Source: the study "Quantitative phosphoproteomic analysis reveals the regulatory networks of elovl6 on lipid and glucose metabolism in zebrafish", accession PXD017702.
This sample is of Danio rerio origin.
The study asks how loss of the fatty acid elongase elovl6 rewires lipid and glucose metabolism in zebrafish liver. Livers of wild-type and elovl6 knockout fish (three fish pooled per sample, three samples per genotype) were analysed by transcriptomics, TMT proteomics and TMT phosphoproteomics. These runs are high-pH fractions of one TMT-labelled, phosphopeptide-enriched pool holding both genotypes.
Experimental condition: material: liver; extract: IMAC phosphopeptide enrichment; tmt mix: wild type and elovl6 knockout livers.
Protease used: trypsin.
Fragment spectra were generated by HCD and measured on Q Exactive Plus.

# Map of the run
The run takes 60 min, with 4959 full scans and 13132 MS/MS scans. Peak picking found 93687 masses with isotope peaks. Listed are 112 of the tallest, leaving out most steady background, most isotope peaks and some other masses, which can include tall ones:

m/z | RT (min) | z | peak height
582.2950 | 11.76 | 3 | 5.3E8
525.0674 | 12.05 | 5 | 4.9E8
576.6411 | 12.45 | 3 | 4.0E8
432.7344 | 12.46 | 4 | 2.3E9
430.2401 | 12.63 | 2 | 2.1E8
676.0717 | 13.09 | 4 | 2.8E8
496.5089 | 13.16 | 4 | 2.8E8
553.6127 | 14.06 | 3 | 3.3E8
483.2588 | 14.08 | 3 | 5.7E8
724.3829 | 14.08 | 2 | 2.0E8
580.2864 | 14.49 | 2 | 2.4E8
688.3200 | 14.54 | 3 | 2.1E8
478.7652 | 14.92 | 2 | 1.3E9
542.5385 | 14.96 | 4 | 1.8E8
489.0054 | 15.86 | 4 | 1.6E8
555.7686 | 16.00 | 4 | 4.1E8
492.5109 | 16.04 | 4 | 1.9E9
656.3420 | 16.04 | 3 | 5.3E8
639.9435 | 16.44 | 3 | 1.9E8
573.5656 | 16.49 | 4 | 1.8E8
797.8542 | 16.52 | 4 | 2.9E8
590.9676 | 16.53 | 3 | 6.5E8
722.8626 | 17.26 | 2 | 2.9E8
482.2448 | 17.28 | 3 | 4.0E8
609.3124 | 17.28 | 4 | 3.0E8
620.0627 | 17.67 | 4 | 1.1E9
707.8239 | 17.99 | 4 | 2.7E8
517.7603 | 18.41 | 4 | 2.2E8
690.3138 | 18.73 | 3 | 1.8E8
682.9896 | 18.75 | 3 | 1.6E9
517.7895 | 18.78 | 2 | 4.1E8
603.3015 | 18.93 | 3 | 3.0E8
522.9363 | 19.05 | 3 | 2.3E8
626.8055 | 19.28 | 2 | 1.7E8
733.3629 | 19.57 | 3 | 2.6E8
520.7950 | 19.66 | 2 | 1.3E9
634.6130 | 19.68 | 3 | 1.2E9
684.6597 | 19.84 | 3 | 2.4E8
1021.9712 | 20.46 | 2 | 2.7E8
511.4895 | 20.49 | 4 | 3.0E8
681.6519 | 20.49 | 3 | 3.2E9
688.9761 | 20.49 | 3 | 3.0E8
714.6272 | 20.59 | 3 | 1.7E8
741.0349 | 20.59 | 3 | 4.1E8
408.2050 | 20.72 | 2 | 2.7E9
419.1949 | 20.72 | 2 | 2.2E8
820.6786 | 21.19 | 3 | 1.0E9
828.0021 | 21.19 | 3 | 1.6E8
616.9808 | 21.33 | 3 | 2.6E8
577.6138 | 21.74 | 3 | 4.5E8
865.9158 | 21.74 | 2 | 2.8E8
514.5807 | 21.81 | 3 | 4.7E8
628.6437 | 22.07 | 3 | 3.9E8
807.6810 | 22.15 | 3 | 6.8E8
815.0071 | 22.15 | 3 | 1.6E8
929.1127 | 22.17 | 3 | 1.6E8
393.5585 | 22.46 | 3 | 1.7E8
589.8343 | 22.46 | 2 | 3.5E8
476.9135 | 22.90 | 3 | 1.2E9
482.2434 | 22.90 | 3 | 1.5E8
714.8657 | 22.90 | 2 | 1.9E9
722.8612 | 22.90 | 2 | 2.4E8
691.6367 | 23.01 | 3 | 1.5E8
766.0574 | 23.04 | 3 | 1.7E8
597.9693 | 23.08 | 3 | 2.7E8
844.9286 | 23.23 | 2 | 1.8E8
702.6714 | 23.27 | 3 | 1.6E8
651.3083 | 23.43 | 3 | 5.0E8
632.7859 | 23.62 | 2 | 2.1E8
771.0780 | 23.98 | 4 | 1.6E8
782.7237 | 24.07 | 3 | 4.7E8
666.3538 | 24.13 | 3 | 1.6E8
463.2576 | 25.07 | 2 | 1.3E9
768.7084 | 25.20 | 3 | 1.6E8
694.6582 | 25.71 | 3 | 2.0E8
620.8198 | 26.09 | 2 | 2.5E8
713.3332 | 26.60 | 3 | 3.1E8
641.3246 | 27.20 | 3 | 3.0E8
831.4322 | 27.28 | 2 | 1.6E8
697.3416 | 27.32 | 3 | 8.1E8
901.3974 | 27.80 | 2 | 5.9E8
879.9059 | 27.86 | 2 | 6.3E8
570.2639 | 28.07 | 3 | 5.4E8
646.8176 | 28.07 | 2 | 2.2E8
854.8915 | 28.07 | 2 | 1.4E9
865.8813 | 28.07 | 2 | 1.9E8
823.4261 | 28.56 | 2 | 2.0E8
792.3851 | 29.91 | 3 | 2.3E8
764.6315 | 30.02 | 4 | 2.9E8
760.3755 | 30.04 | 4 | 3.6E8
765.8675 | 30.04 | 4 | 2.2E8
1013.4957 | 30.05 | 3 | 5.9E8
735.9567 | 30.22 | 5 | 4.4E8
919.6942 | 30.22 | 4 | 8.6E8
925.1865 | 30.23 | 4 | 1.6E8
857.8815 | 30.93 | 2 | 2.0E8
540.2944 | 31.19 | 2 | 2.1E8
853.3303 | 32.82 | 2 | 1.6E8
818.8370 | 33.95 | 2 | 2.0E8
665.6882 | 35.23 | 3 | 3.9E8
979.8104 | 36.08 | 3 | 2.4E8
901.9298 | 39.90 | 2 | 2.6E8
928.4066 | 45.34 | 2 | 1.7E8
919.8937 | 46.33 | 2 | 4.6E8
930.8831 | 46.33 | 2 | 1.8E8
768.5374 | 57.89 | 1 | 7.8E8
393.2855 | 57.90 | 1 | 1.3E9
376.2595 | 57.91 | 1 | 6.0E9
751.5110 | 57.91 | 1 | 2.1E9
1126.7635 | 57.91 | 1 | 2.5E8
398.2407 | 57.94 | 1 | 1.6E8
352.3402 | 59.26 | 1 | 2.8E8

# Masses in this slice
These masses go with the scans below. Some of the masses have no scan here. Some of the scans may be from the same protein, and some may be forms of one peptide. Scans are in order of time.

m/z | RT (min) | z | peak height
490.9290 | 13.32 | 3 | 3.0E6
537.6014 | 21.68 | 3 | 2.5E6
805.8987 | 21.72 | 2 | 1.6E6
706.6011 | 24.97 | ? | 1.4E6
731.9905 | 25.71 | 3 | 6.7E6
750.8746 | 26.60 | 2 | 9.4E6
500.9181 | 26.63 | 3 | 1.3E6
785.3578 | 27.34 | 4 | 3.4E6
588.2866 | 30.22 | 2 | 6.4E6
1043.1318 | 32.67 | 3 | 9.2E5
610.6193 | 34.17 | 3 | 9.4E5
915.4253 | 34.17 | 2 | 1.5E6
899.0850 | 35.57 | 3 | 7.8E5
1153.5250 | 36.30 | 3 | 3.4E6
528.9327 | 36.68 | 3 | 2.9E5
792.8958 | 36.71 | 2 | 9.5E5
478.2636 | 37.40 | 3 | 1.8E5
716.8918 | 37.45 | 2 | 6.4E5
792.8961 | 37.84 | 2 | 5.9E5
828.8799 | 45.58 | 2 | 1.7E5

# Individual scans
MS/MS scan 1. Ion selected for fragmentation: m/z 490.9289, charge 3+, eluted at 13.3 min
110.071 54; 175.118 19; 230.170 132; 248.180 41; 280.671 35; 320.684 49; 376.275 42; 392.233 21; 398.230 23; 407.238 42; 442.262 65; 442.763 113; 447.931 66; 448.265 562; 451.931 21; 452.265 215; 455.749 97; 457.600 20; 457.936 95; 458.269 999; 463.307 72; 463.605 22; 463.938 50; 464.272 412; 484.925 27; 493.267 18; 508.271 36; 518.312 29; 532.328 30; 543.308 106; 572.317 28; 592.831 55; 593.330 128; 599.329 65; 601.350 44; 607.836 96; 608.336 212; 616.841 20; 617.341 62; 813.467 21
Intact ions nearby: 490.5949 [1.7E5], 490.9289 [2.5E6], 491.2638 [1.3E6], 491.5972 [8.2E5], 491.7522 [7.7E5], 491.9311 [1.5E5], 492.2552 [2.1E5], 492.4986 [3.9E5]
Fragment ions: 376.275 -> y1; 463.307 -> y2; 280.671 -> b3 2+; 532.328 -> y3-H3PO4; 813.467 -> y6-H3PO4; 407.238 -> y6-H3PO4 2+; 543.308 -> b3-NH3; 320.684 -> b4-NH3 2+; 455.749 -> b7-H3PO4 2+; 458.269 -> precursor-H3PO4 3+; 484.925 -> precursor-H2O 3+; 230.170 -> cleaved tag
Assignment: [+229.1629]-SSRPPSS[+79.9663]SK[+229.1629]
Probability: 0.65
Could also be: [+229.1629]-SSRPPS[+79.9663]SSK[+229.1629] (0.30)
Localization is not certain.

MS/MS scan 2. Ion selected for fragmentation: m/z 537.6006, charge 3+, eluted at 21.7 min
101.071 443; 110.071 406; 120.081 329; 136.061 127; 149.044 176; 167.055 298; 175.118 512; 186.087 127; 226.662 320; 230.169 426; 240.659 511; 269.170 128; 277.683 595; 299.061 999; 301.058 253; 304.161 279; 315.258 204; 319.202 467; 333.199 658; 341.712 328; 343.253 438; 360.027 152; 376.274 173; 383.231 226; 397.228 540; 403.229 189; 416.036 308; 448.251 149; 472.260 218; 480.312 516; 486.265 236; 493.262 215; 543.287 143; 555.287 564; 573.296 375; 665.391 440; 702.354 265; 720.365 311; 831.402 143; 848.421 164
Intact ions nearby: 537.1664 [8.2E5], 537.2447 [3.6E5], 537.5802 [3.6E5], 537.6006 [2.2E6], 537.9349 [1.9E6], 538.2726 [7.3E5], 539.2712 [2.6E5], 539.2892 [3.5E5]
Fragment ions: 175.118 -> y1; 304.161 -> y2; 403.229 -> y3; 343.253 -> b1; 480.312 -> b2; 240.659 -> b2 2+; 269.170 -> b3 2+; 665.391 -> b4; 333.199 -> b4 2+; 397.228 -> b5 2+; 486.265 -> y4-H3PO4; 573.296 -> y5-H3PO4; 720.365 -> y6-H3PO4; 848.421 -> y7-H3PO4; 315.258 -> a1; 186.087 -> internal GQ; 101.071 -> imm Q; 110.071 -> imm H; 120.081 -> imm F; 230.169 -> cleaved tag
Assignment: [+229.1629]-IHGQQFST[+79.9663]VER
Probability: 0.90
Could also be: [+229.1629]-IHGQQFS[+79.9663]TVER (0.10)
Localization is not certain.

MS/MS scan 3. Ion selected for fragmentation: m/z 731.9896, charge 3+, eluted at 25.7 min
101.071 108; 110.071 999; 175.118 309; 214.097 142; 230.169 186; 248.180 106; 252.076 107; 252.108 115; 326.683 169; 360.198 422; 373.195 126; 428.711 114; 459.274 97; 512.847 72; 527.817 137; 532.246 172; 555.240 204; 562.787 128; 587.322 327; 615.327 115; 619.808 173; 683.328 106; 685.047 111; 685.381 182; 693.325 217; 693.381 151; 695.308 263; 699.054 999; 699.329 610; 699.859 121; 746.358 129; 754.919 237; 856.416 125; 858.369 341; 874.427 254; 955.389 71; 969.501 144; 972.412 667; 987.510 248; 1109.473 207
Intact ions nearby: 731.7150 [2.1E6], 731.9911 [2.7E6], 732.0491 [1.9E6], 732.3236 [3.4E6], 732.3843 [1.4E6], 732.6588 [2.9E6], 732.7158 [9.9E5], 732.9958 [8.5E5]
Fragment ions: 175.118 -> y1; 360.198 -> y3; 532.246 -> y5; 695.308 -> y6; 858.369 -> y7; 1109.473 -> y9; 555.240 -> y9 2+; 459.274 -> b2; 615.327 -> b4-H3PO4; 874.427 -> b6-H3PO4; 987.510 -> b7-H3PO4; 562.787 -> b8-H3PO4 2+; 619.808 -> b9-H3PO4 2+; 699.329 -> precursor-H3PO4 3+; 252.108 -> internal HN; 101.071 -> imm Q; 110.071 -> imm H; 230.169 -> cleaved tag
Assignment: [+229.1629]-TQS[+79.9663]SMQLHNYYGDANR
Probability: 0.50
Could also be: [+229.1629]-TQSS[+79.9663]MQLHNYYGDANR (0.50)
Localization is not certain.

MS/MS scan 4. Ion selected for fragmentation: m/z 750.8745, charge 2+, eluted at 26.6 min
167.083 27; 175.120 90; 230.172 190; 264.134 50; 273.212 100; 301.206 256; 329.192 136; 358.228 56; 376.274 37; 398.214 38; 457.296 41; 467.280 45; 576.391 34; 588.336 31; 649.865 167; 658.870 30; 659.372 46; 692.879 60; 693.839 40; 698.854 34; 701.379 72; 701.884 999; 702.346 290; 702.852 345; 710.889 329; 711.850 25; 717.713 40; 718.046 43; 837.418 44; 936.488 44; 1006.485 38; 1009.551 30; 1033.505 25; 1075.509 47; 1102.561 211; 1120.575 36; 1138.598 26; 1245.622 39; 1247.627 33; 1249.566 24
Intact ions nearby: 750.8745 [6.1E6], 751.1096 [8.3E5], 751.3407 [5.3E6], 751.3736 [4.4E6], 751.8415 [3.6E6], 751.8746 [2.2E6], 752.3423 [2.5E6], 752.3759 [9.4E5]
Fragment ions: 175.120 -> y1; 837.418 -> y9; 936.488 -> y10; 301.206 -> b1; 1102.561 -> y12-H3PO4; 467.280 -> b3-H3PO4; 273.212 -> a1; 701.884 -> precursor-H3PO4 2+; 230.172 -> cleaved tag
Assignment: [+229.1629]-APS[+79.9663]VYAGAGGSVR
Probability: 0.90

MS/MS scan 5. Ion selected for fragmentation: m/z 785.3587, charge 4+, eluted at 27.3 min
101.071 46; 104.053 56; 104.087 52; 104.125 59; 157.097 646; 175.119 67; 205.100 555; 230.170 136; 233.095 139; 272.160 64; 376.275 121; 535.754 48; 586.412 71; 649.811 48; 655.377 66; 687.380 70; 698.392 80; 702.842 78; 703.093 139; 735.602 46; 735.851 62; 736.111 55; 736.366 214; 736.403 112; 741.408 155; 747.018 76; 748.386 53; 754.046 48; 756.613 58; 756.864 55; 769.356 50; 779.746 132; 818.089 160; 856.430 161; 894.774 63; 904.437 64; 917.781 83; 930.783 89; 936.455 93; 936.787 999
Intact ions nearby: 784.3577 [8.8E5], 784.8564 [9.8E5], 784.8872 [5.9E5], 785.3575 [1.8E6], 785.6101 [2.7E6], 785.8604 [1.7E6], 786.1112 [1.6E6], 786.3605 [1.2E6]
Fragment ions: no assignments
Assignment: unassigned

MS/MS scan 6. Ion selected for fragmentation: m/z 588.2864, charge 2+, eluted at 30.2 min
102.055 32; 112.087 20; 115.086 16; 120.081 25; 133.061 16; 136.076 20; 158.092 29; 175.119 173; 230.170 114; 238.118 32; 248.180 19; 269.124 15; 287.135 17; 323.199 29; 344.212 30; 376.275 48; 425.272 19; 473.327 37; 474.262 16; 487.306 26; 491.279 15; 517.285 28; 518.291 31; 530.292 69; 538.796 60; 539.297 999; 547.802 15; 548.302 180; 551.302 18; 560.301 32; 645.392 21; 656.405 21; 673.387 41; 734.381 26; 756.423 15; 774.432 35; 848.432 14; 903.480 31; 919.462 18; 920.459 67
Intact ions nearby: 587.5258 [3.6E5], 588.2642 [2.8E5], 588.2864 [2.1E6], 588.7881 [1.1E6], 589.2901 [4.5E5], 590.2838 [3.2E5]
Fragment ions: 175.119 -> y1; 518.291 -> y4; 344.212 -> b1; 491.279 -> b2; 158.092 -> y1-NH3; 287.135 -> y2-NH3; 734.381 -> y6-H3PO4; 474.262 -> b2-NH3; 560.301 -> b3-H3PO4; 673.387 -> b4-H3PO4; 774.432 -> b5-H3PO4; 903.480 -> b6-H3PO4; 539.297 -> precursor-H3PO4 2+; 102.055 -> imm E; 112.087 -> imm R-NH3; 120.081 -> imm F; 230.170 -> cleaved tag
Assignment: [+229.1629]-NFS[+79.9663]LTER
Probability: 0.70

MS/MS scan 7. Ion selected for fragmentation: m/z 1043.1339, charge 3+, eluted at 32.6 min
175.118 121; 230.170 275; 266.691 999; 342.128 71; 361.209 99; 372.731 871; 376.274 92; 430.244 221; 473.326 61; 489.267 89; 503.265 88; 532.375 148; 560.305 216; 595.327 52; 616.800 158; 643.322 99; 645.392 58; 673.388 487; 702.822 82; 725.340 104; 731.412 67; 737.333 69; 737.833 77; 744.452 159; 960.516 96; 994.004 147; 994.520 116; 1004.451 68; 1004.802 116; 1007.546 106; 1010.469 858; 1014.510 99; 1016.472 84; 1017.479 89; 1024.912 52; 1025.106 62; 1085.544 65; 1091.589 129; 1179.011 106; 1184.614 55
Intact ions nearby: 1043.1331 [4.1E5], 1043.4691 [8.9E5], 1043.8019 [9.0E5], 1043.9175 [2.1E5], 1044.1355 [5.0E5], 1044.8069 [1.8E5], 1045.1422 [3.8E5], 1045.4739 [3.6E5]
Fragment ions: 175.118 -> y1; 532.375 -> y2; 266.691 -> y2 2+; 744.452 -> y4; 372.731 -> y4 2+; 430.244 -> y5 2+; 616.800 -> y8 2+; 702.822 -> y10 2+; 361.209 -> b1; 489.267 -> b2; 560.305 -> b3; 673.388 -> b4; 1014.510 -> b7; 1085.544 -> b8; 1184.614 -> b9; 737.333 -> y11-H3PO4 2+; 1179.011 -> y19-H3PO4 2+; 645.392 -> a4; 1010.469 -> precursor-H3PO4 3+; 342.128 -> internal PED; 230.170 -> cleaved tag; 737.833 -> y11-H3PO4 2+ 13C
Assignment: [+229.1629]-MQAIPEDAVQEDS[+79.9663]GDEEDDPDK[+229.1629]R
Probability: 0.99

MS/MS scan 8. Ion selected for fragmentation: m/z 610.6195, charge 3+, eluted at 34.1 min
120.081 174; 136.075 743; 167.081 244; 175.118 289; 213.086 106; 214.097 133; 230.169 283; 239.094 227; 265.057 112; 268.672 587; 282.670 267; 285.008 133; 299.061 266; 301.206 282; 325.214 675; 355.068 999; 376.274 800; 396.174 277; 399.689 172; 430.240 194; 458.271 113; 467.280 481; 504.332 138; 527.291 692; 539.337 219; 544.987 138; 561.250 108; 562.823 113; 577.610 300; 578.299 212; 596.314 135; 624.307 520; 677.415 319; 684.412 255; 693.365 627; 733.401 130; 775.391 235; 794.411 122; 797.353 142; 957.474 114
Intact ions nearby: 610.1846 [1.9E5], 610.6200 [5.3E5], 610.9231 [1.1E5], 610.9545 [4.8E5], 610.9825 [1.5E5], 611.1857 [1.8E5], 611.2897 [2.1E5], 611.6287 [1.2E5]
Fragment ions: 175.118 -> y1; 430.240 -> y4; 527.291 -> y5; 396.174 -> y7 2+; 301.206 -> b1; 775.391 -> b5; 596.314 -> y6-H3PO4; 693.365 -> y7-H3PO4; 794.411 -> y8-H3PO4; 957.474 -> y9-H3PO4; 467.280 -> b3-H3PO4; 677.415 -> b5-H3PO4; 136.075 -> imm Y; 230.169 -> cleaved tag
Assignment: [+229.1629]-APS[+79.9663]PLYTPS[+79.9663]PPASR
Probability: 0.99

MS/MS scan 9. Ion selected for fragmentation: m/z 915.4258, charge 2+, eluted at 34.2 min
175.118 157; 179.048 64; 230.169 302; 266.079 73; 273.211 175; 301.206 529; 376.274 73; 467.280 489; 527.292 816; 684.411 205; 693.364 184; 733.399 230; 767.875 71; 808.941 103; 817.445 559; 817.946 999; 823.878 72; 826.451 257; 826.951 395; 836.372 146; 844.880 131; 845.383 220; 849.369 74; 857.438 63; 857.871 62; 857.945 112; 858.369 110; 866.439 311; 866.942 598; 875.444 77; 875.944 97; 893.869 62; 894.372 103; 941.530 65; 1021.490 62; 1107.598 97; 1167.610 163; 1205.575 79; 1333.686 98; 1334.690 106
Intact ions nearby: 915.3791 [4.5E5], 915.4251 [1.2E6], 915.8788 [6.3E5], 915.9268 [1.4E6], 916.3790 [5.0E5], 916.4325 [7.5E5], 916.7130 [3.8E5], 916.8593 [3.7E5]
The same neutral mass as scan 8, at another charge and at about the same time. Recurring here: that scan's b1, y1 and y5.
Fragment ions: 175.118 -> y1; 527.292 -> y5; 301.206 -> b1; 693.364 -> y7-H3PO4; 1167.610 -> y11-H3PO4; 467.280 -> b3-H3PO4; 941.530 -> b7-H3PO4; 1021.490 -> b7-H2O; 1205.575 -> b9-H3PO4; 273.211 -> a1; 866.439 -> precursor-H3PO4 2+; 230.169 -> cleaved tag; 866.942 -> precursor-H3PO4 2+ 13C
Assignment: [+229.1629]-APS[+79.9663]PLYTPS[+79.9663]PPASR
Probability: 0.90

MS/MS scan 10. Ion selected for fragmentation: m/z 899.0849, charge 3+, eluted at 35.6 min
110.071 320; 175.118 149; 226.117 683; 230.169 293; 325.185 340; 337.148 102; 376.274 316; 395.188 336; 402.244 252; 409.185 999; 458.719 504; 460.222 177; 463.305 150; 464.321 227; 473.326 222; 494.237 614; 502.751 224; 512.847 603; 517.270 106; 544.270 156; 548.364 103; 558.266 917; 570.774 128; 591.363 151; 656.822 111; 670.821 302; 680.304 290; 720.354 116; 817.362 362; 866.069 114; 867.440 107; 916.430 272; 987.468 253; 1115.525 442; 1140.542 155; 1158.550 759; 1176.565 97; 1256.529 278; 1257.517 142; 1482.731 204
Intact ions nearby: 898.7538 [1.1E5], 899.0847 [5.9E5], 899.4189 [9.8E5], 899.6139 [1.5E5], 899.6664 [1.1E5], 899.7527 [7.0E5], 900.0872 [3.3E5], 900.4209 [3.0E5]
Fragment ions: 175.118 -> y1; 402.244 -> y3; 517.270 -> y4; 1256.529 -> y11; 460.222 -> b2; 680.304 -> b4; 817.362 -> b5; 409.185 -> b5 2+; 916.430 -> b6; 458.719 -> b6 2+; 987.468 -> b7; 494.237 -> b7 2+; 1115.525 -> b8; 558.266 -> b8 2+; 670.821 -> b10 2+; 720.354 -> b11 2+; 1158.550 -> y11-H3PO4; 1482.731 -> y14-H3PO4; 226.117 -> internal QP; 325.185 -> internal PQV; 110.071 -> imm H; 230.169 -> cleaved tag
Assignment: [+229.1629]-DDYGHVAQPQVPMGS[+79.9663]STVDLNR
Probability: 0.45
Could also be: [+229.1629]-DDYGHVAQPQVPMGSS[+79.9663]TVDLNR (0.40); [+229.1629]-DDYGHVAQPQVPMGSST[+79.9663]VDLNR (0.15)
Localization is not certain.

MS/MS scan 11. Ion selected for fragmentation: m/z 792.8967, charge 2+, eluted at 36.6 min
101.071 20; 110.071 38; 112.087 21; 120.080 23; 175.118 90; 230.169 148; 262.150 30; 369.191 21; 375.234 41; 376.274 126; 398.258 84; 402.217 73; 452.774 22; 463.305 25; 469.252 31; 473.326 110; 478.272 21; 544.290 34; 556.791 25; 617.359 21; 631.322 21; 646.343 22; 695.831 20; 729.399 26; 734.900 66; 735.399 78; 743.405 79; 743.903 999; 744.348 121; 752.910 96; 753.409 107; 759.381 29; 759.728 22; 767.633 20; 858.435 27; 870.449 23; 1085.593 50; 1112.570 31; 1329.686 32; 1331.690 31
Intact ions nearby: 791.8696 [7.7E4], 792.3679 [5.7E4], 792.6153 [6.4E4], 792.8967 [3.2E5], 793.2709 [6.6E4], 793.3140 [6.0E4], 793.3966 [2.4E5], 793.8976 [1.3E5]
Fragment ions: 175.118 -> y1; 262.150 -> y2; 375.234 -> y3; 617.359 -> y5; 402.217 -> b2; 544.290 -> b4; 631.322 -> b5; 743.405 -> y7-H3PO4; 1085.593 -> y11-H3PO4; 870.449 -> b8-H3PO4; 1112.570 -> b10-H3PO4; 743.903 -> precursor-H3PO4 2+; 112.087 -> imm R-NH3; 230.169 -> cleaved tag
Assignment: [+229.1629]-GDAASLGS[+79.9663]LELSR
Probability: 0.98

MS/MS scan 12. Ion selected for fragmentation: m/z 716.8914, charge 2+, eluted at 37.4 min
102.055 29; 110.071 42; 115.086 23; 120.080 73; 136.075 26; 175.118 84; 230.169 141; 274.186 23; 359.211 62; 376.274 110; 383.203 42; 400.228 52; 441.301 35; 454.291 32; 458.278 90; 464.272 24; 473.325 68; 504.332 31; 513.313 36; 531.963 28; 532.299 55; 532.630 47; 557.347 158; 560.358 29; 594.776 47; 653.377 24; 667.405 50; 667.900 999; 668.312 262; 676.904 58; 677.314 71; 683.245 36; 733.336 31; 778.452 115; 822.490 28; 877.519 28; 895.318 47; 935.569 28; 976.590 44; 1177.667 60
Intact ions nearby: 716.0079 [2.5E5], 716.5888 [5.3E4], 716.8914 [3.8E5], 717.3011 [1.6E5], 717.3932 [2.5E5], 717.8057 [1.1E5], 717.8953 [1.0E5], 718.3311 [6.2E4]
Fragment ions: 175.118 -> y1; 400.228 -> y3; 513.313 -> y4; 359.211 -> b1; 458.278 -> b2; 557.347 -> b3; 383.203 -> y3-NH3; 778.452 -> y7-H3PO4; 877.519 -> y8-H3PO4; 976.590 -> y9-H3PO4; 822.490 -> b6-H3PO4; 935.569 -> b7-H3PO4; 667.900 -> precursor-H3PO4 2+; 102.055 -> imm E; 230.169 -> cleaved tag
Assignment: [+229.1629]-EVVPVS[+79.9663]IPQR
Probability: 0.95

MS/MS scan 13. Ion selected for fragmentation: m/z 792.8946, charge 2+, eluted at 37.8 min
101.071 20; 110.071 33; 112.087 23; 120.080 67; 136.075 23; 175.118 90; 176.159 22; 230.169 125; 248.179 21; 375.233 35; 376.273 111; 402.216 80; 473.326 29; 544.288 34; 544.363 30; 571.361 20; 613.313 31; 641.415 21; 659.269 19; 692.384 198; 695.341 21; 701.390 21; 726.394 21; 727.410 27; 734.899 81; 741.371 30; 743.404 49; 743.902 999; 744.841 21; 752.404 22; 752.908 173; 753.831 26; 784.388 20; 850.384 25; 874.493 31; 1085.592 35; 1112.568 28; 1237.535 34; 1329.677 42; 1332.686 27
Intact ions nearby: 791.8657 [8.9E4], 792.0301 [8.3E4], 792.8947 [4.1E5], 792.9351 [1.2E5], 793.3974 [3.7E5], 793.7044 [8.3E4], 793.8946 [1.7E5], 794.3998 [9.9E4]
Same precursor as scan 11. A modification may sit on another residue here, which would move the fragments between the two sites. The peaks in common include scan 11's b2, b4, y1 and y3.
Fragment ions: 175.118 -> y1; 375.233 -> y3; 874.493 -> y8; 402.216 -> b2; 544.288 -> b4; 743.404 -> y7-H2O; 1085.592 -> y11-H3PO4; 613.313 -> b5-H3PO4; 726.394 -> b6-H3PO4; 1112.568 -> b10-H3PO4; 743.902 -> precursor-H3PO4 2+; 112.087 -> imm R-NH3; 230.169 -> cleaved tag
Assignment: [+229.1629]-GDAAS[+79.9663]LGSLELSR
Probability: 0.95
Could also be: [+229.1629]-GDAASLGS[+79.9663]LELSR (0.05)
Localization is not certain.

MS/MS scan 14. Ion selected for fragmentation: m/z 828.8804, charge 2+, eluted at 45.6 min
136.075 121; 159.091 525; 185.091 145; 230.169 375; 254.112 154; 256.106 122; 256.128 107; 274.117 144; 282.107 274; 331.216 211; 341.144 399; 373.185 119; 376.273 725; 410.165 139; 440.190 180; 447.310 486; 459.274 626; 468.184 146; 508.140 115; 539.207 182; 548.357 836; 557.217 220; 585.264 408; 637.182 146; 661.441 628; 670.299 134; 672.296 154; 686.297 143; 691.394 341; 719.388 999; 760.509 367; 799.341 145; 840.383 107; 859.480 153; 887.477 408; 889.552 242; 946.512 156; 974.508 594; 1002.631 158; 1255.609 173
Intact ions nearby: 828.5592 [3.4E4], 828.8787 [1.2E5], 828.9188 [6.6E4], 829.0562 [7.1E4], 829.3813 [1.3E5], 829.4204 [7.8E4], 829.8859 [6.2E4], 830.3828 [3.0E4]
Fragment ions: 331.216 -> b1; 459.274 -> b2; 719.388 -> b4; 887.477 -> b6; 974.508 -> b7; 373.185 -> y3-H3PO4; 585.264 -> y5-H3PO4; 672.296 -> y6-H3PO4; 840.383 -> y8-H3PO4; 1255.609 -> b10-H3PO4; 691.394 -> a4; 859.480 -> a6; 946.512 -> a7; 256.128 -> internal PAS; 136.075 -> imm Y; 159.091 -> imm W; 230.169 -> cleaved tag
Assignment: [+229.1629]-TQPYPASPDS[+79.9663]WV
Probability: 0.99

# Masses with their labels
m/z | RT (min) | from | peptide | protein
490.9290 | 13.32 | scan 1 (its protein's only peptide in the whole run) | [+229.1629]-SSRPPSS[+79.9663]SK[+229.1629] (site uncertain) | cldn7b (rests on one peptide)
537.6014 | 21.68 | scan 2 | [+229.1629]-IHGQQFST[+79.9663]VER (site uncertain) | nbeal1
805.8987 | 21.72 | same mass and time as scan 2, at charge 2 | [+229.1629]-IHGQQFST[+79.9663]VER (site uncertain) | nbeal1
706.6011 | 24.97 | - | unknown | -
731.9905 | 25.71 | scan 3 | [+229.1629]-TQS[+79.9663]SMQLHNYYGDANR (site uncertain) | pkp4
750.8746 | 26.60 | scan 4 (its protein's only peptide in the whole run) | [+229.1629]-APS[+79.9663]VYAGAGGSVR | krt97 (or a close relative) (rests on one peptide)
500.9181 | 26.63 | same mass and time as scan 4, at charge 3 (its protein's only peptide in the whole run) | [+229.1629]-APS[+79.9663]VYAGAGGSVR | krt97 (or a close relative) (rests on one peptide)
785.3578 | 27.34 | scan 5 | unknown | -
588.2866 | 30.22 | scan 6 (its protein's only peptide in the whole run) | [+229.1629]-NFS[+79.9663]LTER (uncertain) | shroom4, if the peptide is right (rests on one peptide)
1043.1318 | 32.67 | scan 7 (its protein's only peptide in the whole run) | [+229.1629]-MQAIPEDAVQEDS[+79.9663]GDEEDDPDK[+229.1629]R | hdac1 (rests on one peptide)
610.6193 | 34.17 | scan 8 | [+229.1629]-APS[+79.9663]PLYTPS[+79.9663]PPASR | pkp4
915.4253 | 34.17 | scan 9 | [+229.1629]-APS[+79.9663]PLYTPS[+79.9663]PPASR | pkp4
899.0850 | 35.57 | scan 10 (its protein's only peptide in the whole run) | [+229.1629]-DDYGHVAQPQVPMGS[+79.9663]STVDLNR (site uncertain) | arvcfb (rests on one peptide)
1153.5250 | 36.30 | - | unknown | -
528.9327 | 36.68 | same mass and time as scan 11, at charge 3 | [+229.1629]-GDAASLGS[+79.9663]LELSR | nbeal1
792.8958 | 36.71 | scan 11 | [+229.1629]-GDAASLGS[+79.9663]LELSR | nbeal1
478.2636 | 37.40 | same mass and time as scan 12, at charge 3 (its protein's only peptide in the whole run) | [+229.1629]-EVVPVS[+79.9663]IPQR | acat1 (rests on one peptide)
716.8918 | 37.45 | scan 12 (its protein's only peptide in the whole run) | [+229.1629]-EVVPVS[+79.9663]IPQR | acat1 (rests on one peptide)
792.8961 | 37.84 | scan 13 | [+229.1629]-GDAAS[+79.9663]LGSLELSR (site uncertain) | nbeal1
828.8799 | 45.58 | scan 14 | [+229.1629]-TQPYPASPDS[+79.9663]WV | pkp4

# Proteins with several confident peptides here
- Scans 2, 11 and 13: 2 peptides of Neurobeachin-like protein 1 isoform X1 (nbeal1, A0ACD6B7C0). These scans cover residues 170-180 and 1323-1335 of its 2723 residues.
- Scans 3, 8, 9 and 14: 3 peptides of Plakophilin-4 isoform X1 (pkp4, A0AB32TXB9). These scans cover residues 218-231, 1017-1032 and 1131-1142 of its 1142 residues.